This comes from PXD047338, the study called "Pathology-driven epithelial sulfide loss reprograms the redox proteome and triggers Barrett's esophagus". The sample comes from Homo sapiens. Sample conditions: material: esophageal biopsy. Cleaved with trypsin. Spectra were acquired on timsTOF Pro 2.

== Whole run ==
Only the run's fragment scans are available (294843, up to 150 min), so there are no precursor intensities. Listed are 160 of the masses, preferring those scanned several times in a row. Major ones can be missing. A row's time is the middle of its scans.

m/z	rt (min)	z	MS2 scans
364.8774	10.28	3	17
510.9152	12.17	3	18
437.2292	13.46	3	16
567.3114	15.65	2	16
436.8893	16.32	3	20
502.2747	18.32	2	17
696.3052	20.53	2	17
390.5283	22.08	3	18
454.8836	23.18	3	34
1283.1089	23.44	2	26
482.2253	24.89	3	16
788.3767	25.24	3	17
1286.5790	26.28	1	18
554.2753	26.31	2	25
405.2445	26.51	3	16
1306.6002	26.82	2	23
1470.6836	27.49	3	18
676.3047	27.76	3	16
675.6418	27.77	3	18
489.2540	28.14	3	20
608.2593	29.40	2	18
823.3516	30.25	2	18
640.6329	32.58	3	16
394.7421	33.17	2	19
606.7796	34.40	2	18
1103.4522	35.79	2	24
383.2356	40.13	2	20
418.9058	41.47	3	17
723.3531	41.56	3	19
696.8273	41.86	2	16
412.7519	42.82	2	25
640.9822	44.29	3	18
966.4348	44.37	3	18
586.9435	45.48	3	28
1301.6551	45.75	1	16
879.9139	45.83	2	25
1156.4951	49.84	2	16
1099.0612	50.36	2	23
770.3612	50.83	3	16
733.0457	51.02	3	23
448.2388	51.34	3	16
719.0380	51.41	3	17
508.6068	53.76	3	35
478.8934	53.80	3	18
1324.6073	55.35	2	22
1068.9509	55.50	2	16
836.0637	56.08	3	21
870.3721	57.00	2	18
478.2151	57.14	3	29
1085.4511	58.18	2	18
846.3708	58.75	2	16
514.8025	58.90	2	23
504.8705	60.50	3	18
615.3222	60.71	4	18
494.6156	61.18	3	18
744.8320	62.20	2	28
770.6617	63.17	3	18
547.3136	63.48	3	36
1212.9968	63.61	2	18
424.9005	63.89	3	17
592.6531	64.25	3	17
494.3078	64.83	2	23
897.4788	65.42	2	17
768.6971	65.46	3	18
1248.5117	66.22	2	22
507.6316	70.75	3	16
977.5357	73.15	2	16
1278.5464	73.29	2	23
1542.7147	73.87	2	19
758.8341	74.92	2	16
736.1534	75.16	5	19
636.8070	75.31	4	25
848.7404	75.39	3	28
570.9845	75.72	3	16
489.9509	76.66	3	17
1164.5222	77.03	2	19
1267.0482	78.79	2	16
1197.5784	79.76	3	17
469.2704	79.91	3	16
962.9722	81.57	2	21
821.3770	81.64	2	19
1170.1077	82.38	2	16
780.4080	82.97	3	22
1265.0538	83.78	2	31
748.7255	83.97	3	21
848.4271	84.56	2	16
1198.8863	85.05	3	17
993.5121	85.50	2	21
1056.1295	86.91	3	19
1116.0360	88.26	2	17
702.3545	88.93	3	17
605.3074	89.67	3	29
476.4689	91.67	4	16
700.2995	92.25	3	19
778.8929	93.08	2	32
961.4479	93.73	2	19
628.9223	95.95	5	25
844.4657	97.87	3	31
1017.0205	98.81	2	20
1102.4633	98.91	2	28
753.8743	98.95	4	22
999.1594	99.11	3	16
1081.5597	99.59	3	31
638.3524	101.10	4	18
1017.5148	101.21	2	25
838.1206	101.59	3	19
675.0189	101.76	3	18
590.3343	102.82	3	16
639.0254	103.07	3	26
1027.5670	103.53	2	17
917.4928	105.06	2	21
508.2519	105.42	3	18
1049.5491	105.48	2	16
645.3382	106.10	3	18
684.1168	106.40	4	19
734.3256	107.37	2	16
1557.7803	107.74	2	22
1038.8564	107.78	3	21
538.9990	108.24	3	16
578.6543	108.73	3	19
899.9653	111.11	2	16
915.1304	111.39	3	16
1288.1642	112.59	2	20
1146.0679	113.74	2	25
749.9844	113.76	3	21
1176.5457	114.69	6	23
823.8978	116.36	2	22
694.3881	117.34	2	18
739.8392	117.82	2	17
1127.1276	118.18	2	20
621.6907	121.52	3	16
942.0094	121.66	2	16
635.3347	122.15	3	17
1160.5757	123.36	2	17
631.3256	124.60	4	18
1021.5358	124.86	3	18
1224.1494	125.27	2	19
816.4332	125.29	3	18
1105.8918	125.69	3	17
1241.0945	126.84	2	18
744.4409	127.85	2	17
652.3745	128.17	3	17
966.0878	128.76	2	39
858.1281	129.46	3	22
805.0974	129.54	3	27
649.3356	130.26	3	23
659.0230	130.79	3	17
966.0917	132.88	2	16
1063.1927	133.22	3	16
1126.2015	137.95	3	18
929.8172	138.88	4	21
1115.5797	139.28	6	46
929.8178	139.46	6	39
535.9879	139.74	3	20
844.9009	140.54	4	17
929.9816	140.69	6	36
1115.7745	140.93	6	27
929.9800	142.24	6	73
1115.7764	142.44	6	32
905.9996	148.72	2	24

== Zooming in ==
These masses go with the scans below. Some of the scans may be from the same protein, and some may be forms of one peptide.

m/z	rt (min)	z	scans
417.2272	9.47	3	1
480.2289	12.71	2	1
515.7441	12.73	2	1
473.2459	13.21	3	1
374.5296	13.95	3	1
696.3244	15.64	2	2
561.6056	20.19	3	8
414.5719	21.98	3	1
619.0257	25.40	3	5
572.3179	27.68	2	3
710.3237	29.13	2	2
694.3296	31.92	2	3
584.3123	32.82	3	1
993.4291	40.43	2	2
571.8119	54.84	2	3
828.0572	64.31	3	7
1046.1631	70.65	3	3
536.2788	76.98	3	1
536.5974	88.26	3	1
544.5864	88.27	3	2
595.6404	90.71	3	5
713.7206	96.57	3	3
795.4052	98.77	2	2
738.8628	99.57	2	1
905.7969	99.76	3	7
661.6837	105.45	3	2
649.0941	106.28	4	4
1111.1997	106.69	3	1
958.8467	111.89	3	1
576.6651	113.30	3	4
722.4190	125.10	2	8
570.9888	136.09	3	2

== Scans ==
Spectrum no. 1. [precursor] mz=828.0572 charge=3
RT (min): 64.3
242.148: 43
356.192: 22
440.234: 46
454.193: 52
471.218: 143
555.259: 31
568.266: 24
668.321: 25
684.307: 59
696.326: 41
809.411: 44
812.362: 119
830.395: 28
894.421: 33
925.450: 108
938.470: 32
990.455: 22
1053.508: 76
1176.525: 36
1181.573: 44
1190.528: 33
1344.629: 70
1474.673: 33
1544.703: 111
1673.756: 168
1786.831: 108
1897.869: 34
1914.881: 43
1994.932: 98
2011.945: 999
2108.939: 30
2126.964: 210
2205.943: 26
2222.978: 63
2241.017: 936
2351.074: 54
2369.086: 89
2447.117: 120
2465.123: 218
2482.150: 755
First choice: LQNDPQLEAEYQQLQEDHQR
Posterior probability: 99%
Assignments: y16 at 2011.945; y18 at 2241.017; precursor at 2482.150; y17 at 2126.964; y13 at 1673.756; b4 at 471.218; y6 at 812.362; y12 at 1544.703; y7 at 925.450; y14 at 1786.831; y16-NH3 at 1994.932; y19 at 2369.086; y8 at 1053.508; y10 at 1344.629; y18-H2O at 2222.978; y5 at 684.307; y19-H2O at 2351.074; b4-NH3 at 454.193; y3 at 440.234; b7 at 809.411; y9 at 1181.573; b2 at 242.148; y15 at 1914.881; b6 at 696.326; y19-NH3²⁺ at 1176.525; y15-NH3 at 1897.869; b8 at 938.470; y4 at 555.259; y17-H2O at 2108.939; PQLEAE internal at 668.321; b5 at 568.266; b3 at 356.192

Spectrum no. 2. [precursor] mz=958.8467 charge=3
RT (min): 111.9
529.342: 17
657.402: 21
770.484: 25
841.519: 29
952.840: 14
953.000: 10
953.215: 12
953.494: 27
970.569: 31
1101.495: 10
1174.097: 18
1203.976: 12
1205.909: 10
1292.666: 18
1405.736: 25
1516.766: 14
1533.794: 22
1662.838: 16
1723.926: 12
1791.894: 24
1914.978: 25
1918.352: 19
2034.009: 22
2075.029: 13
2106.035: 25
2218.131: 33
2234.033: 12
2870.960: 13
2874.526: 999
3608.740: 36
First choice: TLAEEQHKNQLLQEELEALQLQLR
Posterior probability: 90%
Assignments: precursor at 2874.526; b19 at 2218.131; y8 at 970.569; y7 at 841.519; y6 at 770.484; b12 at 1405.736; b15 at 1791.894; b13 at 1533.794; b17 at 2034.009; y5 at 657.402; b11 at 1292.666; y4 at 529.342; b14 at 1662.838; precursor-H2O³⁺ at 952.840; b13-NH3 at 1516.766

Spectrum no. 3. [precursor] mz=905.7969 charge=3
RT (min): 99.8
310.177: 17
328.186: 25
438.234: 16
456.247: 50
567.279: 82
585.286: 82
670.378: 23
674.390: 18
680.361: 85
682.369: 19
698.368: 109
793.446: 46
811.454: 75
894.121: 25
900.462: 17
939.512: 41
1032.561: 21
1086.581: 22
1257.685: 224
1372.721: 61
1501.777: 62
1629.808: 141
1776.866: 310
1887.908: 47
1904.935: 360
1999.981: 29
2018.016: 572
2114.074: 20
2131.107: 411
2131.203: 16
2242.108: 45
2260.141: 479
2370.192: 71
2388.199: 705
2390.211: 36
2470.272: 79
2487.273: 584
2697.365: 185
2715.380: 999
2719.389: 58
First choice: EVVQEILQFQEDPQTKEEVASLR
Posterior probability: 99%
Assignments: precursor at 2715.380; y20 at 2388.199; y21 at 2487.273; y17 at 2018.016; y19 at 2260.141; y18 at 2131.107; y16 at 1904.935; y15 at 1776.866; y11 at 1257.685; y14 at 1629.808; b6 at 698.368; b6-H2O at 680.361; b5 at 585.286; b5-H2O at 567.279; b7 at 811.454; y20-H2O at 2370.192; b4 at 456.247; y16-NH3 at 1887.908; b7-H2O at 793.446; y19-H2O at 2242.108; b8 at 939.512; b3 at 328.186; a6 at 670.378; b9 at 1086.581; y9 at 1032.561; y18-NH3 at 2114.074; y6 at 674.390; b3-H2O at 310.177; b4-H2O at 438.234

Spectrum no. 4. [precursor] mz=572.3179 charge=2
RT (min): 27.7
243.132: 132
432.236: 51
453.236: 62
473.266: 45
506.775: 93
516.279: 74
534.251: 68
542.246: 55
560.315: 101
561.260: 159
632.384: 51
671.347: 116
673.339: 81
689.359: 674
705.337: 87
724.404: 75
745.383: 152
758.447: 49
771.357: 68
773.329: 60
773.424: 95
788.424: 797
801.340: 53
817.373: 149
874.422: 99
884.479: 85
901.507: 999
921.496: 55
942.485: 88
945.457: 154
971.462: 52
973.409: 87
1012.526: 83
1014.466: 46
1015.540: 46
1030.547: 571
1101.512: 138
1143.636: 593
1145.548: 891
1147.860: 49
First choice: LELVEQERK
Posterior probability: 99%
Assignments: y7 at 901.507; y6 at 788.424; y5 at 689.359; precursor at 1143.636; y8 at 1030.547; b2 at 243.132; y5-H2O at 671.347; y4 at 560.315; y8-H2O²⁺ at 506.775; y7-NH3 at 884.479; y8-H2O at 1012.526

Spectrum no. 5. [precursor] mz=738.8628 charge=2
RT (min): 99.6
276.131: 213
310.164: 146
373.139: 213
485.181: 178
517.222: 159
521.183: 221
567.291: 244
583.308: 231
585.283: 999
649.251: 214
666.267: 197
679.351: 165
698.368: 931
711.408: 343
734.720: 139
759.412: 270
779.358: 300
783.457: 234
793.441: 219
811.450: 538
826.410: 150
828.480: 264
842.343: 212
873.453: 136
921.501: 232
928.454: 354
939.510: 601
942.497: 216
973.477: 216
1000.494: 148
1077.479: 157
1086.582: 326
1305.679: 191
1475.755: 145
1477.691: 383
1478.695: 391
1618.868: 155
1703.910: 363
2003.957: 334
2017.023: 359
Relative to scan 3, the neutral mass is about 1238.66 Da lighter. Recurring here: that scan's b5, b6, b7, b8 and b9. Shifted by that mass: scan 3's y16 to 666.267 (y5 here), y17 to 779.358 (y6 here).
First choice: EVVQEILQFQED
Posterior probability: 90%
Assignments: b5 at 585.283; b6 at 698.368; b8 at 939.510; b7 at 811.450; b9 at 1086.582; y6 at 779.358; a7 at 783.457; b8-H2O at 921.501; y4-NH3 at 521.183; b7-H2O at 793.441; y5-NH3 at 649.251; y3-H2O at 373.139; QF internal at 276.131; y5 at 666.267

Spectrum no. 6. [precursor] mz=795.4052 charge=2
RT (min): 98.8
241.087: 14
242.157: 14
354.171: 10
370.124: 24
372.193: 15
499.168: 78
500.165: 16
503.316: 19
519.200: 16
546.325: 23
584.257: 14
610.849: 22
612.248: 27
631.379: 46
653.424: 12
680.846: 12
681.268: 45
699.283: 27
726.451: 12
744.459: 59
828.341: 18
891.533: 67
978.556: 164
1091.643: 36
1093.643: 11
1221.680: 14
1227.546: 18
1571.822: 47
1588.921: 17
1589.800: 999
First choice: [Gln->pyro-Glu]-QEEELSFLQDKLK
Posterior probability: 99%
Assignments: precursor at 1589.800; y8 at 978.556; b4 at 499.168; y7 at 891.533; y6 at 744.459; y5 at 631.379; b6-H2O at 681.268; y9 at 1091.643; b6 at 699.283; b5 at 612.248; b3 at 370.124; y9²⁺ at 546.325; y10²⁺ at 610.849; y4 at 503.316; b7-H2O at 828.341; a5 at 584.257; y6-H2O at 726.451

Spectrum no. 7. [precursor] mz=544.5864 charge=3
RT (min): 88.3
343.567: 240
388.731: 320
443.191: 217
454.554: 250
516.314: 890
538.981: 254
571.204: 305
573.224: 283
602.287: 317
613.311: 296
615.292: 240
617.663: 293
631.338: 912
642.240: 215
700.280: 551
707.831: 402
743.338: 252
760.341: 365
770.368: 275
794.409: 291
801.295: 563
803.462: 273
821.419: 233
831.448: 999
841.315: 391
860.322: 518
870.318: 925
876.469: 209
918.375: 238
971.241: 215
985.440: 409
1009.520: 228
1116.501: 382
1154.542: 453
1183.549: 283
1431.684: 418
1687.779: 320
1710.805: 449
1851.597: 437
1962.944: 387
First choice: AEASAFAESIDVELR with an aluminium ion in place of three protons (+23.958 Da) (unlocalised)
Posterior probability: 40%
Competing matches: other, probability 60%
Assignments: y7 at 831.448; b9-H2O at 870.318; y5 at 631.338; y4 at 516.314; b8 at 801.295; y13 at 1431.684; y13-NH3²⁺ at 707.831

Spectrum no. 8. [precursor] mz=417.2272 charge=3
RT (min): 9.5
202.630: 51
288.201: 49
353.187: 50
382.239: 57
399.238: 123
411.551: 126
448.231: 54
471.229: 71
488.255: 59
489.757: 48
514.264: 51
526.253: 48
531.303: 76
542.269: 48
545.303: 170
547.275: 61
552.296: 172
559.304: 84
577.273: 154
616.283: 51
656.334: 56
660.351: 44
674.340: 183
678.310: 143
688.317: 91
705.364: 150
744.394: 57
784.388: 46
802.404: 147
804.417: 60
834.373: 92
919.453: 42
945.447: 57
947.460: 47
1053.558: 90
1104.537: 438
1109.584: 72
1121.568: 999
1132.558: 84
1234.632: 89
First choice: KYRGAEEQLR
Posterior probability: 99%
Assignments: y9 at 1121.568; y9-NH3 at 1104.537; y5 at 674.340; y4 at 545.303; b6 at 705.364; y7 at 802.404; precursor-NH3³⁺ at 411.551; y3-NH3 at 399.238; b8-NH3 at 945.447; y5-H2O at 656.334; YRGA internal at 448.231; b6²⁺ at 353.187; y2 at 288.201; y7-H2O at 784.388

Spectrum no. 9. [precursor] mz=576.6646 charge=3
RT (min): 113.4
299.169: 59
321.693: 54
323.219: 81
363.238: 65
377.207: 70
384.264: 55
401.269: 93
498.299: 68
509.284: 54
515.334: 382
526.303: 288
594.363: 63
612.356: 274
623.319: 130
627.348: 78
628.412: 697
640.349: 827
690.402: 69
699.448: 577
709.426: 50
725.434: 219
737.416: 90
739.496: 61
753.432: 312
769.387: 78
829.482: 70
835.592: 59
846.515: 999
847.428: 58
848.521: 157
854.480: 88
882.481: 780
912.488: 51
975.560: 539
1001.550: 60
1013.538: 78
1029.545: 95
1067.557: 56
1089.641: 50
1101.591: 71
First choice: QRLQNLEFALNLLR
Posterior probability: 99%
Assignments: y7 at 846.515; b5 at 640.349; b7 at 882.481; y5 at 628.412; y6 at 699.448; y8 at 975.560; y4 at 515.334; b6 at 753.432; b4 at 526.303; a5 at 612.356; a6 at 725.434; b5-NH3 at 623.319; b8 at 1029.545; a7 at 854.480; y7-NH3 at 829.482; y4-NH3 at 498.299; a8 at 1001.550; ALN internal at 299.169; y3-NH3 at 384.264; b4-NH3 at 509.284

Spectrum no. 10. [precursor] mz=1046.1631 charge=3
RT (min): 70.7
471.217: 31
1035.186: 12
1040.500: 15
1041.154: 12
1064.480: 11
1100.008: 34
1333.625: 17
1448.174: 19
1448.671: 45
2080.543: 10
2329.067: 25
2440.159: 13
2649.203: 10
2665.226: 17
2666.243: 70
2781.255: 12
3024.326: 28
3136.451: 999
First choice: unidentified

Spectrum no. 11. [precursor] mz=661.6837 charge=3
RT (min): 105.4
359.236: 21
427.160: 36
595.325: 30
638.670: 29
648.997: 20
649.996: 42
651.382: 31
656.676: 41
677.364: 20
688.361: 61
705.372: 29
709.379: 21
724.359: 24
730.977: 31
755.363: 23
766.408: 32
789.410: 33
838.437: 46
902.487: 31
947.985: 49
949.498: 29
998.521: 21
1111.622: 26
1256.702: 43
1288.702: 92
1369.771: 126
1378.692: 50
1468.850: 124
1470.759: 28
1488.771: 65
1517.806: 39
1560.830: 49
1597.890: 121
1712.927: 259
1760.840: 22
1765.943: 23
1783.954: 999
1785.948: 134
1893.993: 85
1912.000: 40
First choice: AQADEVLQLREELEALR
Posterior probability: 99%
Assignments: y15 at 1783.954; y14 at 1712.927; y11 at 1369.771; y12 at 1468.850; y13 at 1597.890; y16-H2O at 1893.993; y16-NH3²⁺ at 947.985; y10 at 1256.702; y16 at 1912.000; y15³⁺ at 595.325; y9-NH3 at 1111.622; y15-H2O at 1765.943; y8-NH3 at 998.521; y3 at 359.236

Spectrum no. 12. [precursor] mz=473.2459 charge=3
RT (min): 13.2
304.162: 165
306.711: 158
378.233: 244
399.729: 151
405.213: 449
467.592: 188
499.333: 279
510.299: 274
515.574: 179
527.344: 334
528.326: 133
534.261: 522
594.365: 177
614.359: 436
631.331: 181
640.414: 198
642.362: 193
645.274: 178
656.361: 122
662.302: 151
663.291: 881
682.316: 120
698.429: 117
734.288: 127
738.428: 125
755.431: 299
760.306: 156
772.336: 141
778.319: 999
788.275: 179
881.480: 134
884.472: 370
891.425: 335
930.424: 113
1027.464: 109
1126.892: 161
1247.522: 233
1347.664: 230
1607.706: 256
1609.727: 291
First choice: IRKELDEETER
Posterior probability: 99%
Assignments: y6 at 778.319; y5 at 663.291; y4 at 534.261; y3 at 405.213; b7 at 884.472; b6 at 755.431; b4-NH3 at 510.299; b5 at 640.414; y5-H2O at 645.274; y2 at 304.162; y6-H2O at 760.306; b6-NH3 at 738.428

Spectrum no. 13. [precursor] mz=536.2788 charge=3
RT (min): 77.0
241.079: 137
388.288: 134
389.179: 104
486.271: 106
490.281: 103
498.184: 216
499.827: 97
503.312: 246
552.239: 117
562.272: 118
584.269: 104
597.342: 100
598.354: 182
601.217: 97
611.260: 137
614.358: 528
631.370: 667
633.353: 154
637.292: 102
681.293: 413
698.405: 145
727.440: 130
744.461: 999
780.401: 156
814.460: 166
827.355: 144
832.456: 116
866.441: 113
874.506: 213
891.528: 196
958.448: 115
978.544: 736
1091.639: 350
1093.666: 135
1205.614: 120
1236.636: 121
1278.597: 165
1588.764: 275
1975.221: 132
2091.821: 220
Against scan 6, the neutral mass is about 17.02 Da heavier. The peaks in common include that scan's y4, y5, y6, y7, y8 and y9.
First choice: QEEELSFLQDKLK
Posterior probability: 99%
Assignments: y6 at 744.461; y8 at 978.544; y5 at 631.370; y5-NH3 at 614.358; y9 at 1091.639; y4 at 503.312; b4-H2O at 498.184; y7-NH3 at 874.506; y7 at 891.528; b2-NH3 at 241.079; b5-H2O at 611.260; y3 at 388.288; y6-NH3 at 727.440; b8-H2O at 958.448

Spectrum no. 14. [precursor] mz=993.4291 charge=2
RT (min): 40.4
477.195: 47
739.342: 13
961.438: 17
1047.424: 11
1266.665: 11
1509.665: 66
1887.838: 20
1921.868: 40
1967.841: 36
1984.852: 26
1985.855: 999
First choice: PSYEPQETDSLSQM[Oxidation]ETK
Posterior probability: 60%
Competing matches: other, probability 40%
Assignments: precursor at 1985.855; y13 at 1509.665; b4 at 477.195; precursor-CH4SO²⁺ at 961.438; y6 at 739.342; b9 at 1047.424

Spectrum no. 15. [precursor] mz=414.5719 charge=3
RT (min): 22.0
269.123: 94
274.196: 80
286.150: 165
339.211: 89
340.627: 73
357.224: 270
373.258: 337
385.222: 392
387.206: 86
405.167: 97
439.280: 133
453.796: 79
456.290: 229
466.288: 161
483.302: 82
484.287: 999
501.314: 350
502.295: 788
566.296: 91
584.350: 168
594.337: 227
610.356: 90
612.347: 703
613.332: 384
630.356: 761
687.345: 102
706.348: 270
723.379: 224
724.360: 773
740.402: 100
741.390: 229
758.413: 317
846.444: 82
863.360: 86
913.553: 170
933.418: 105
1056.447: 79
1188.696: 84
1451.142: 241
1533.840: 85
First choice: ERVVQQEVVR
Posterior probability: 99%
Assignments: b4 at 484.287; y4 at 502.295; y5 at 630.356; b5 at 612.347; b3 at 385.222; y5-NH3 at 613.332; y3 at 373.258; y6 at 758.413; a3 at 357.224; a4 at 456.290; y6-NH3 at 741.390; b5-H2O at 594.337; b6-NH3 at 723.379; a5 at 584.350; b2 at 286.150; b6 at 740.402; b2-NH3 at 269.123; RVVQ internal at 483.302

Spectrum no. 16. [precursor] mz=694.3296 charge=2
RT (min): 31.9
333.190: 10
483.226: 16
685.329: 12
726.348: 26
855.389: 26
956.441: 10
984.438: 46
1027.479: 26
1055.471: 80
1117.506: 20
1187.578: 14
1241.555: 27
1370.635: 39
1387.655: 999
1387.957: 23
First choice: NRPDSGVEEAWK
Posterior probability: 99%
Assignments: precursor at 1387.655; b10 at 1055.471; b9 at 984.438; b11 at 1241.555; a10 at 1027.479; b8 at 855.389; b7 at 726.348; y10 at 1117.506; b4 at 483.226; precursor-H2O²⁺ at 685.329; a9 at 956.441; y2 at 333.190

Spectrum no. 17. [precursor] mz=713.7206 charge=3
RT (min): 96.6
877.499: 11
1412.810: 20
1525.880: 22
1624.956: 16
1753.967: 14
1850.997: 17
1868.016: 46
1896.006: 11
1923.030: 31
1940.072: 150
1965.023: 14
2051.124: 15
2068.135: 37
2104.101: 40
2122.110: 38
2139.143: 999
Compared with scan 11, this peptide measures about 156.11 Da heavier. Shifted by that mass: scan 11's y10 to 1412.810 (y11 here), y11 to 1525.880 (y12 here), y12 to 1624.956 (y13 here), y13 to 1753.967 (y14 here), y15 to 1940.072 (y16 here).
First choice: AQADEVLQLREELEALRR
Posterior probability: 90%
Assignments: precursor at 2139.143; y16 at 1940.072; y17 at 2068.135; y16-NH3 at 1923.030; y12 at 1525.880; y11 at 1412.810; y15-H2O at 1850.997; y13 at 1624.956; y17-NH3 at 2051.124; y14 at 1753.967; b17 at 1965.023; y14²⁺ at 877.499

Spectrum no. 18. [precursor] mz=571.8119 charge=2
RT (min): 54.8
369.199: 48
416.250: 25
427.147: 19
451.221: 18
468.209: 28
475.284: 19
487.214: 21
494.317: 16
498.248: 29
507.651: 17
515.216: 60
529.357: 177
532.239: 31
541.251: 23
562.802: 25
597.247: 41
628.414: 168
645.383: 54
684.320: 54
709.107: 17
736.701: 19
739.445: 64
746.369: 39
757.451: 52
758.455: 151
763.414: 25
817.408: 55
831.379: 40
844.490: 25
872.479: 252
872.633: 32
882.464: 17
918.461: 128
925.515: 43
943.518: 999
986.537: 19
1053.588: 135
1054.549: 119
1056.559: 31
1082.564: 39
First choice: AQADEVLQLR
Posterior probability: 90%
Assignments: y8 at 943.518; y7 at 872.479; y5 at 628.414; y9-NH3 at 1054.549; y6-H2O at 739.445; b5 at 515.216; y6 at 757.451; y8-H2O at 925.515; b6-NH3 at 597.247; precursor-H2O²⁺ at 562.802; a5 at 487.214

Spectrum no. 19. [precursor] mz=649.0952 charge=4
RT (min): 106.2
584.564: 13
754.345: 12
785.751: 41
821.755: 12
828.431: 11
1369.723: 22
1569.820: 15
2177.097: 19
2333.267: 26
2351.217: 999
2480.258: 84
First choice: IEPDRAQADEVLQLREELEALR
Posterior probability: 60%
Competing matches: other, probability 40%
Assignments: y20 at 2351.217; y21 at 2480.258; y20-H2O at 2333.267

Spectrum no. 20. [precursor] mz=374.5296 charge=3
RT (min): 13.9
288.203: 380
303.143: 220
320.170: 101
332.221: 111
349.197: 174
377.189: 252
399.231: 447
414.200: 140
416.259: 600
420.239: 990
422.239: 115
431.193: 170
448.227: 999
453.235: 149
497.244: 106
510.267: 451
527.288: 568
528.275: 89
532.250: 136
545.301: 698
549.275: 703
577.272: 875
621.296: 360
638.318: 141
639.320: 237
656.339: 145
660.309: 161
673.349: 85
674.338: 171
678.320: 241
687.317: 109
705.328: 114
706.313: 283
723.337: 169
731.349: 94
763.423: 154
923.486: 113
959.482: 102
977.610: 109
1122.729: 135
Compared with scan 8, this peptide measures about 128.09 Da lighter. The peaks in common include scan 8's y2, y4 and y5. Moved by the same mass: scan 8's b6 to 577.272 (b5 here).
First choice: YRGAEEQLR
Posterior probability: 99%
Assignments: b4 at 448.227; b5 at 577.272; a5 at 549.275; y4 at 545.301; y3 at 416.259; y4-H2O at 527.288; y3-NH3 at 399.231; y2 at 288.203; b6 at 706.313; b3 at 377.189; a6 at 678.320; b2-NH3 at 303.143; a3 at 349.197; y5 at 674.338; y5-H2O at 656.339; b2 at 320.170; y4-NH3 at 528.275

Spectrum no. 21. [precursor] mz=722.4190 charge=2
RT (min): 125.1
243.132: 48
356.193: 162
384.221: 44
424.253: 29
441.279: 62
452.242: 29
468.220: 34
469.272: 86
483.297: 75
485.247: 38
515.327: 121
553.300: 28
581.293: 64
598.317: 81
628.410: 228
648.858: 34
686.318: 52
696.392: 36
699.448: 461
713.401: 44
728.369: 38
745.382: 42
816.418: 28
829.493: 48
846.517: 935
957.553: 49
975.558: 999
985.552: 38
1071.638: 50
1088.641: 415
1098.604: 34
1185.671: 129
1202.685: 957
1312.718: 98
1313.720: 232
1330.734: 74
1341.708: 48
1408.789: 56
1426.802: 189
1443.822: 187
Relative to scan 9, this peptide measures about 284.15 Da lighter. The peaks in common include scan 9's y4, y5, y6, y7 and y8. Shifted by that mass: that scan's b5 to 356.193 (b3 here), b6 to 469.272 (b4 here), b8 to 745.382 (b6 here).
First choice: LQNLEFALNLLR
Posterior probability: 99%
Assignments: y8 at 975.558; y10 at 1202.685; y7 at 846.517; y6 at 699.448; y9 at 1088.641; y11-NH3 at 1313.720; y5 at 628.410; precursor at 1443.822; b3 at 356.193; y4 at 515.327; y11-H2O at 1312.718; b4 at 469.272; b5 at 598.317; y11 at 1330.734; b5-NH3 at 581.293; a4 at 441.279; y8-H2O at 957.553; y7-NH3 at 829.493; LE internal at 243.132; b6 at 745.382; b7 at 816.418

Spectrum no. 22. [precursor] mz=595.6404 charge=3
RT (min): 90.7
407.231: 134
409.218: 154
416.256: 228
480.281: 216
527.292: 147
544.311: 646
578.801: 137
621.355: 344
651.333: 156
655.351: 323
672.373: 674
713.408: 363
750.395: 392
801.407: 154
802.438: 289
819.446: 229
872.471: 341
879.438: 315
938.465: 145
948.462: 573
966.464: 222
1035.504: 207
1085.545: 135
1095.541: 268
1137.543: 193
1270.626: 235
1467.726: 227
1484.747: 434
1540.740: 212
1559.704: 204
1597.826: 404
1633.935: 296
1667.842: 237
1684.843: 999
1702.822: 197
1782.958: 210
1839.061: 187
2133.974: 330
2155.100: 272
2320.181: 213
First choice: VPDPVLEESFQQLQR
Posterior probability: 99%
Assignments: y5 at 672.373; y4 at 544.311; b9-H2O at 948.462; b7 at 750.395; b6 at 621.355; y5-NH3 at 655.351; b8 at 879.438; b10-H2O at 1095.541; y14-H2O at 1667.842; y6 at 819.446; y3 at 416.256; b9 at 966.464; y8 at 1035.504; y4-NH3 at 527.292

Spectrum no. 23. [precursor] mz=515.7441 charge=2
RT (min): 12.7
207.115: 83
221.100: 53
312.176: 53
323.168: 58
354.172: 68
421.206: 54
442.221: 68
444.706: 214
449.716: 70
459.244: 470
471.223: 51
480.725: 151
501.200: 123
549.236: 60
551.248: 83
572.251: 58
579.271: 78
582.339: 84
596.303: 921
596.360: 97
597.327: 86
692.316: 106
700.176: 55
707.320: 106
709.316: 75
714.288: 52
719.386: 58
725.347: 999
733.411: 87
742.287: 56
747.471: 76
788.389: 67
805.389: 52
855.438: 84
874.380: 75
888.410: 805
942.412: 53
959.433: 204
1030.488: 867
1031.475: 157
First choice: AAYEHFHR
Posterior probability: 99%
Assignments: y5 at 725.347; y4 at 596.303; precursor at 1030.488; y6 at 888.410; y3 at 459.244; y6²⁺ at 444.706; y7 at 959.433; y4-NH3 at 579.271; y3-NH3 at 442.221; y5-H2O²⁺ at 354.172; b5 at 572.251; y7-NH3 at 942.412; y2 at 312.176; y7-H2O²⁺ at 471.223

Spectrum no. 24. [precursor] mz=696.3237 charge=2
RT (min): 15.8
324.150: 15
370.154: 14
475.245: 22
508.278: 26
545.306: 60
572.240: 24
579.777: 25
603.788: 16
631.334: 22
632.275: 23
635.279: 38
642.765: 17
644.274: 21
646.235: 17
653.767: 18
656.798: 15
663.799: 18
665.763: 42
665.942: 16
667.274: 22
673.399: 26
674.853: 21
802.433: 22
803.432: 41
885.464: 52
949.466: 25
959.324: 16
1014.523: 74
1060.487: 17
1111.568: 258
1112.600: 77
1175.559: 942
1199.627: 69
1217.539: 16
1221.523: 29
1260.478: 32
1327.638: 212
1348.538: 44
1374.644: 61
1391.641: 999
First choice: TDPEM[Oxidation]EKELQR
Posterior probability: 99%
Assignments: precursor at 1391.641; y9 at 1175.559; y9-CH4SO at 1111.568; y8-CH4SO at 1014.523; y4 at 545.306; y5 at 673.399; y9-NH3²⁺ at 579.777; y7 at 949.466; y7²⁺ at 475.245; y6 at 802.433; b10 at 1217.539

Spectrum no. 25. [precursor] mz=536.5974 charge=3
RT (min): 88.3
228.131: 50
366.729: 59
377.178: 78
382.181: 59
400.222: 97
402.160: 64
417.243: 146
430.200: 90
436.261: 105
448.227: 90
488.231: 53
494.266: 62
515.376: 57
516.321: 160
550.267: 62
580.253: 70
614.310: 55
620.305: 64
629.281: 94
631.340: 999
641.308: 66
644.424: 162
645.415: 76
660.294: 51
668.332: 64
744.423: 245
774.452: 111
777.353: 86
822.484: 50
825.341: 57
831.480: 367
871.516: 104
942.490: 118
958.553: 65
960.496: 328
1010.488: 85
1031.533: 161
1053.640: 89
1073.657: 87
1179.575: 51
First choice: AEASAFAESIDVELR
Posterior probability: 99%
Assignments: y5 at 631.340; y8 at 960.496; y6 at 744.423; y9 at 1031.533; y4 at 516.321; y3 at 417.243; y8-H2O at 942.490; y3-NH3 at 400.222; b5 at 430.200; b8 at 777.353; ASAF internal at 377.178; y5-NH3 at 614.310

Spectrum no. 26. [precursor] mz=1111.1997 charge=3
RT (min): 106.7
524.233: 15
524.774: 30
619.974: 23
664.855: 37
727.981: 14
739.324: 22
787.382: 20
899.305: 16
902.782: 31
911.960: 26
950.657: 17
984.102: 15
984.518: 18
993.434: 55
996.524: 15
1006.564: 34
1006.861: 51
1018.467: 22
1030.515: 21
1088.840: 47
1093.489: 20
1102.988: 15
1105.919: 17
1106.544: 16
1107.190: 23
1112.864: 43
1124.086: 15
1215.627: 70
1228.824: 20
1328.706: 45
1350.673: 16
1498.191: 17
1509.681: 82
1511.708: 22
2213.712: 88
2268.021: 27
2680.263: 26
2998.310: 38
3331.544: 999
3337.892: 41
First choice: GHDHVLQFLVSIPSYEPQETDSLSQM[Oxidation]ETK
Posterior probability: 90%
Assignments: y13 at 1509.681; b11-H2O at 1215.627; y17²⁺ at 993.434; b12-H2O at 1328.706; b12-H2O²⁺ at 664.855; y20-NH3 at 2268.021; b16²⁺ at 911.960; b24 at 2680.263; y6 at 739.324; b9-NH3 at 1030.515; b7 at 787.382; y19²⁺ at 1093.489; y4 at 524.233

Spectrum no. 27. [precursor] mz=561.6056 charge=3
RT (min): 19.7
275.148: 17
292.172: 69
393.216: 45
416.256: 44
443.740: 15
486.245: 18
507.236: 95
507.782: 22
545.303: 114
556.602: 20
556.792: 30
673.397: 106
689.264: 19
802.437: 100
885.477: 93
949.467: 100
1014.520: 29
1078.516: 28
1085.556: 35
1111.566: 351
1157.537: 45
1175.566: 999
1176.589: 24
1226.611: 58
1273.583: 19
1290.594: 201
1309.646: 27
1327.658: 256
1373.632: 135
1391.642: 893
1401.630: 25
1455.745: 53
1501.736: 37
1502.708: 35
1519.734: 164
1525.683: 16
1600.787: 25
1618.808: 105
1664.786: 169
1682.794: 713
Compared with scan 24, this peptide measures about 291.16 Da heavier. Recurring here: scan 24's y4, y5, y6, y7 and y9.
First choice: YKTDPEM[Oxidation]EKELQR
Posterior probability: 99%
Assignments: y9 at 1175.566; y11 at 1391.642; precursor at 1682.794; y9-CH4SO at 1111.566; y10 at 1290.594; y12 at 1519.734; y11-H2O at 1373.632; y4 at 545.303; y5 at 673.397; y6 at 802.437; y7 at 949.467; y7-CH4SO at 885.477; y12-CH4SO at 1455.745; b3 at 393.216; y3 at 416.256; y12-H2O at 1501.736; y12-NH3 at 1502.708; y8-CH4SO at 1014.520; y8 at 1078.516

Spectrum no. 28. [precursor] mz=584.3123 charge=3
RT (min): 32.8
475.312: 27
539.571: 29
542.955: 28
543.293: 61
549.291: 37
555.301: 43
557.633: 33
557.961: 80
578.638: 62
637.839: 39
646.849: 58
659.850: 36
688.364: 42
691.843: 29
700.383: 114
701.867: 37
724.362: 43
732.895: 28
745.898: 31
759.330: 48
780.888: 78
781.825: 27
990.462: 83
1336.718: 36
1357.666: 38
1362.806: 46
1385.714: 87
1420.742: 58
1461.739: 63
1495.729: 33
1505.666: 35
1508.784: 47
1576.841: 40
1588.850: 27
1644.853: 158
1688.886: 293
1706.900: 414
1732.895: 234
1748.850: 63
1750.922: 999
First choice: EIQALKDTKPQVQTK with an aluminium ion in place of three protons (+23.958 Da); the site is not settled
Posterior probability: 25%
Competing matches: other, probability 75%
Assignments: precursor at 1750.922; precursor-NH3³⁺ at 578.638; y11-NH3²⁺ at 646.849; y13 at 1508.784; b12²⁺ at 688.364; y13-H2O²⁺ at 745.898

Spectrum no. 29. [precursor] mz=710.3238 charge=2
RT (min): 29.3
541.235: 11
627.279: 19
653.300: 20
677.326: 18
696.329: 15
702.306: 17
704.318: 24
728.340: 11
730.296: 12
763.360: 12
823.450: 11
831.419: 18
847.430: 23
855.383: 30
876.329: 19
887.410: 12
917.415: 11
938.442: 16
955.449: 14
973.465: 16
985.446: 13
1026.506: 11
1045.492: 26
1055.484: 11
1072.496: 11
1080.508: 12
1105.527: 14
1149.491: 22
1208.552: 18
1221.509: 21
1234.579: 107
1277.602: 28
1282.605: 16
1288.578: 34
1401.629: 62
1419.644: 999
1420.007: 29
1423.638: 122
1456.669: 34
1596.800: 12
First choice: unknown

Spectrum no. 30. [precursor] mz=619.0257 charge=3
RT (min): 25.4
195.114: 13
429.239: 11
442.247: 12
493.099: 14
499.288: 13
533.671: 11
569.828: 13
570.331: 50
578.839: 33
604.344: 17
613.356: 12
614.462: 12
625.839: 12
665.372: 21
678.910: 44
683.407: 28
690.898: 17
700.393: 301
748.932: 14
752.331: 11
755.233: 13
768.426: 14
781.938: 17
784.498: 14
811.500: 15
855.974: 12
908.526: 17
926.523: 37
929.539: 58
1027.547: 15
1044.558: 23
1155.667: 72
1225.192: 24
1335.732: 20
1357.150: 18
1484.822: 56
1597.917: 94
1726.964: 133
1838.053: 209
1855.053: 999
First choice: KEIQALKDTKPQVQTK
Posterior probability: 99%
Assignments: precursor at 1855.053; y6 at 700.393; y15 at 1726.964; y14 at 1597.917; b10 at 1155.667; y8 at 929.539; y13 at 1484.822; b5 at 570.331; b8 at 926.523; b6 at 683.407; y9 at 1044.558; b8-H2O at 908.526; b12²⁺ at 690.898; y9-NH3 at 1027.547; b7 at 811.500; b4 at 499.288; b10-NH3²⁺ at 569.828; precursor-NH3³⁺ at 613.356

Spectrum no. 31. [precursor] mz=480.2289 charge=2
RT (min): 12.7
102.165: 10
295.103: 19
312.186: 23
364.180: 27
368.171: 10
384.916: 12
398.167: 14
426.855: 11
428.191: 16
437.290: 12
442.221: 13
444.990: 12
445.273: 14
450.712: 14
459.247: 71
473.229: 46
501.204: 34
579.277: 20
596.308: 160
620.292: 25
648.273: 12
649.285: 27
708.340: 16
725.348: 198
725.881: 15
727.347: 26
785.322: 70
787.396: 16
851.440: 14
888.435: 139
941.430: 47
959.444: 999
Against scan 23, this peptide measures about 71.03 Da lighter. Recurring here: that scan's y3, y4 and y5.
First choice: AYEHFHR
Posterior probability: 99%
Assignments: precursor at 959.444; y5 at 725.348; y4 at 596.308; y3 at 459.247; b6 at 785.322; b4 at 501.204; y4-NH3 at 579.277; y3-NH3 at 442.221; b5 at 648.273

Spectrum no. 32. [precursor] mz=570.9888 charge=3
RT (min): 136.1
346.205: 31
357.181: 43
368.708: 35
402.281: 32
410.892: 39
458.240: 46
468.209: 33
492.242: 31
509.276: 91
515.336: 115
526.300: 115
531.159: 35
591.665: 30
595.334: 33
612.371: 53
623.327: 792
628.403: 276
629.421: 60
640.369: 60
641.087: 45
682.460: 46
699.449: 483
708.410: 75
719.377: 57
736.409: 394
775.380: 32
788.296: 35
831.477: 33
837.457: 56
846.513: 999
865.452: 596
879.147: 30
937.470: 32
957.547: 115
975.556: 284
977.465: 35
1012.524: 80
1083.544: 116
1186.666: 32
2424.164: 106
Relative to scan 9, this peptide measures about 17.03 Da lighter. The peaks in common include scan 9's y4, y5, y6, y7 and y8. Moved by the same mass: that scan's b4 to 509.276, b5 to 623.327, b6 to 736.409, b7 to 865.452, b8 to 1012.524.
First choice: [Gln->pyro-Glu]-QRLQNLEFALNLLR
Posterior probability: 99%
Assignments: y7 at 846.513; b5 at 623.327; b7 at 865.452; y6 at 699.449; b6 at 736.409; y8 at 975.556; y5 at 628.403; b9 at 1083.544; y8-H2O at 957.547; y4 at 515.336; b4 at 509.276; b8 at 1012.524; a6 at 708.410; b6-NH3 at 719.377; a7 at 837.457; b6²⁺ at 368.708; a5 at 595.334

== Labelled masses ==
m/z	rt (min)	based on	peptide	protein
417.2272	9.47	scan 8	KYRGAEEQLR	PPL
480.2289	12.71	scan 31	AYEHFHR	PPL
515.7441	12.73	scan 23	AAYEHFHR	PPL
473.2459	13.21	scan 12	IRKELDEETER	PPL
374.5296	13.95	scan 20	YRGAEEQLR	PPL
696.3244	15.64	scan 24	TDPEM[Oxidation]EKELQR	PPL
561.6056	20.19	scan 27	YKTDPEM[Oxidation]EKELQR	PPL
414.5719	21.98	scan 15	ERVVQQEVVR	PPL
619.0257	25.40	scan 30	KEIQALKDTKPQVQTK	PPL
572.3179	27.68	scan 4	LELVEQERK	PPL
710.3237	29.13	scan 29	no label	-
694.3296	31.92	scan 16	NRPDSGVEEAWK	PPL
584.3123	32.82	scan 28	EIQALKDTKPQVQTK, carrying an aluminium ion in place of three protons (+23.958 Da) at an undetermined site (only a guess)	PPL, if the peptide is right
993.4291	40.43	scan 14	PSYEPQETDSLSQM[Oxidation]ETK (uncertain)	PPL, if the peptide is right
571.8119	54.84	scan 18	AQADEVLQLR	PPL
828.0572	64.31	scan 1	LQNDPQLEAEYQQLQEDHQR	PPL
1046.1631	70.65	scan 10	no label	-
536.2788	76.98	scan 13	QEEELSFLQDKLK	PPL
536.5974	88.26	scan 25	AEASAFAESIDVELR	PPL
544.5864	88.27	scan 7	AEASAFAESIDVELR, carrying an aluminium ion in place of three protons (+23.958 Da) at an undetermined site (only a guess)	PPL, if the peptide is right
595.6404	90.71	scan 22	VPDPVLEESFQQLQR	PPL
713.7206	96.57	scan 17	AQADEVLQLREELEALRR	PPL
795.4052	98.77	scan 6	[Gln->pyro-Glu]-QEEELSFLQDKLK	PPL
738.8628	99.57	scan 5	EVVQEILQFQED	PPL
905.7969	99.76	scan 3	EVVQEILQFQEDPQTKEEVASLR	PPL
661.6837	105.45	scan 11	AQADEVLQLREELEALR	PPL
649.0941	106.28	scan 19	IEPDRAQADEVLQLREELEALR (uncertain)	PPL, if the peptide is right
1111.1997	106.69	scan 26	GHDHVLQFLVSIPSYEPQETDSLSQM[Oxidation]ETK	PPL
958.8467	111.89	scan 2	TLAEEQHKNQLLQEELEALQLQLR	PPL
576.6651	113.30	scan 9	QRLQNLEFALNLLR	PPL
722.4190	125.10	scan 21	LQNLEFALNLLR	PPL
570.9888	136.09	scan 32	[Gln->pyro-Glu]-QRLQNLEFALNLLR	PPL

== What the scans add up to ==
- Scans 1, 2, 3, 4, 5, 6, 8, 9, 11, 12, 13, 15, 16, 17, 18, 20, 21, 22, 23, 24, 25, 26, 27, 30, 31 and 32: 24 peptides of Periplakin (PPL, O60437). These scans cover residues 730-766, 855-868, 883-905, 941-979, 1005-1022, 1060-1079, 1087-1099, 1193-1210, 1238-1250, 1274-1312, 1348-1357 and 1366-1380 of its 1756 residues. Scans 7, 14, 19 and 28 may belong here too.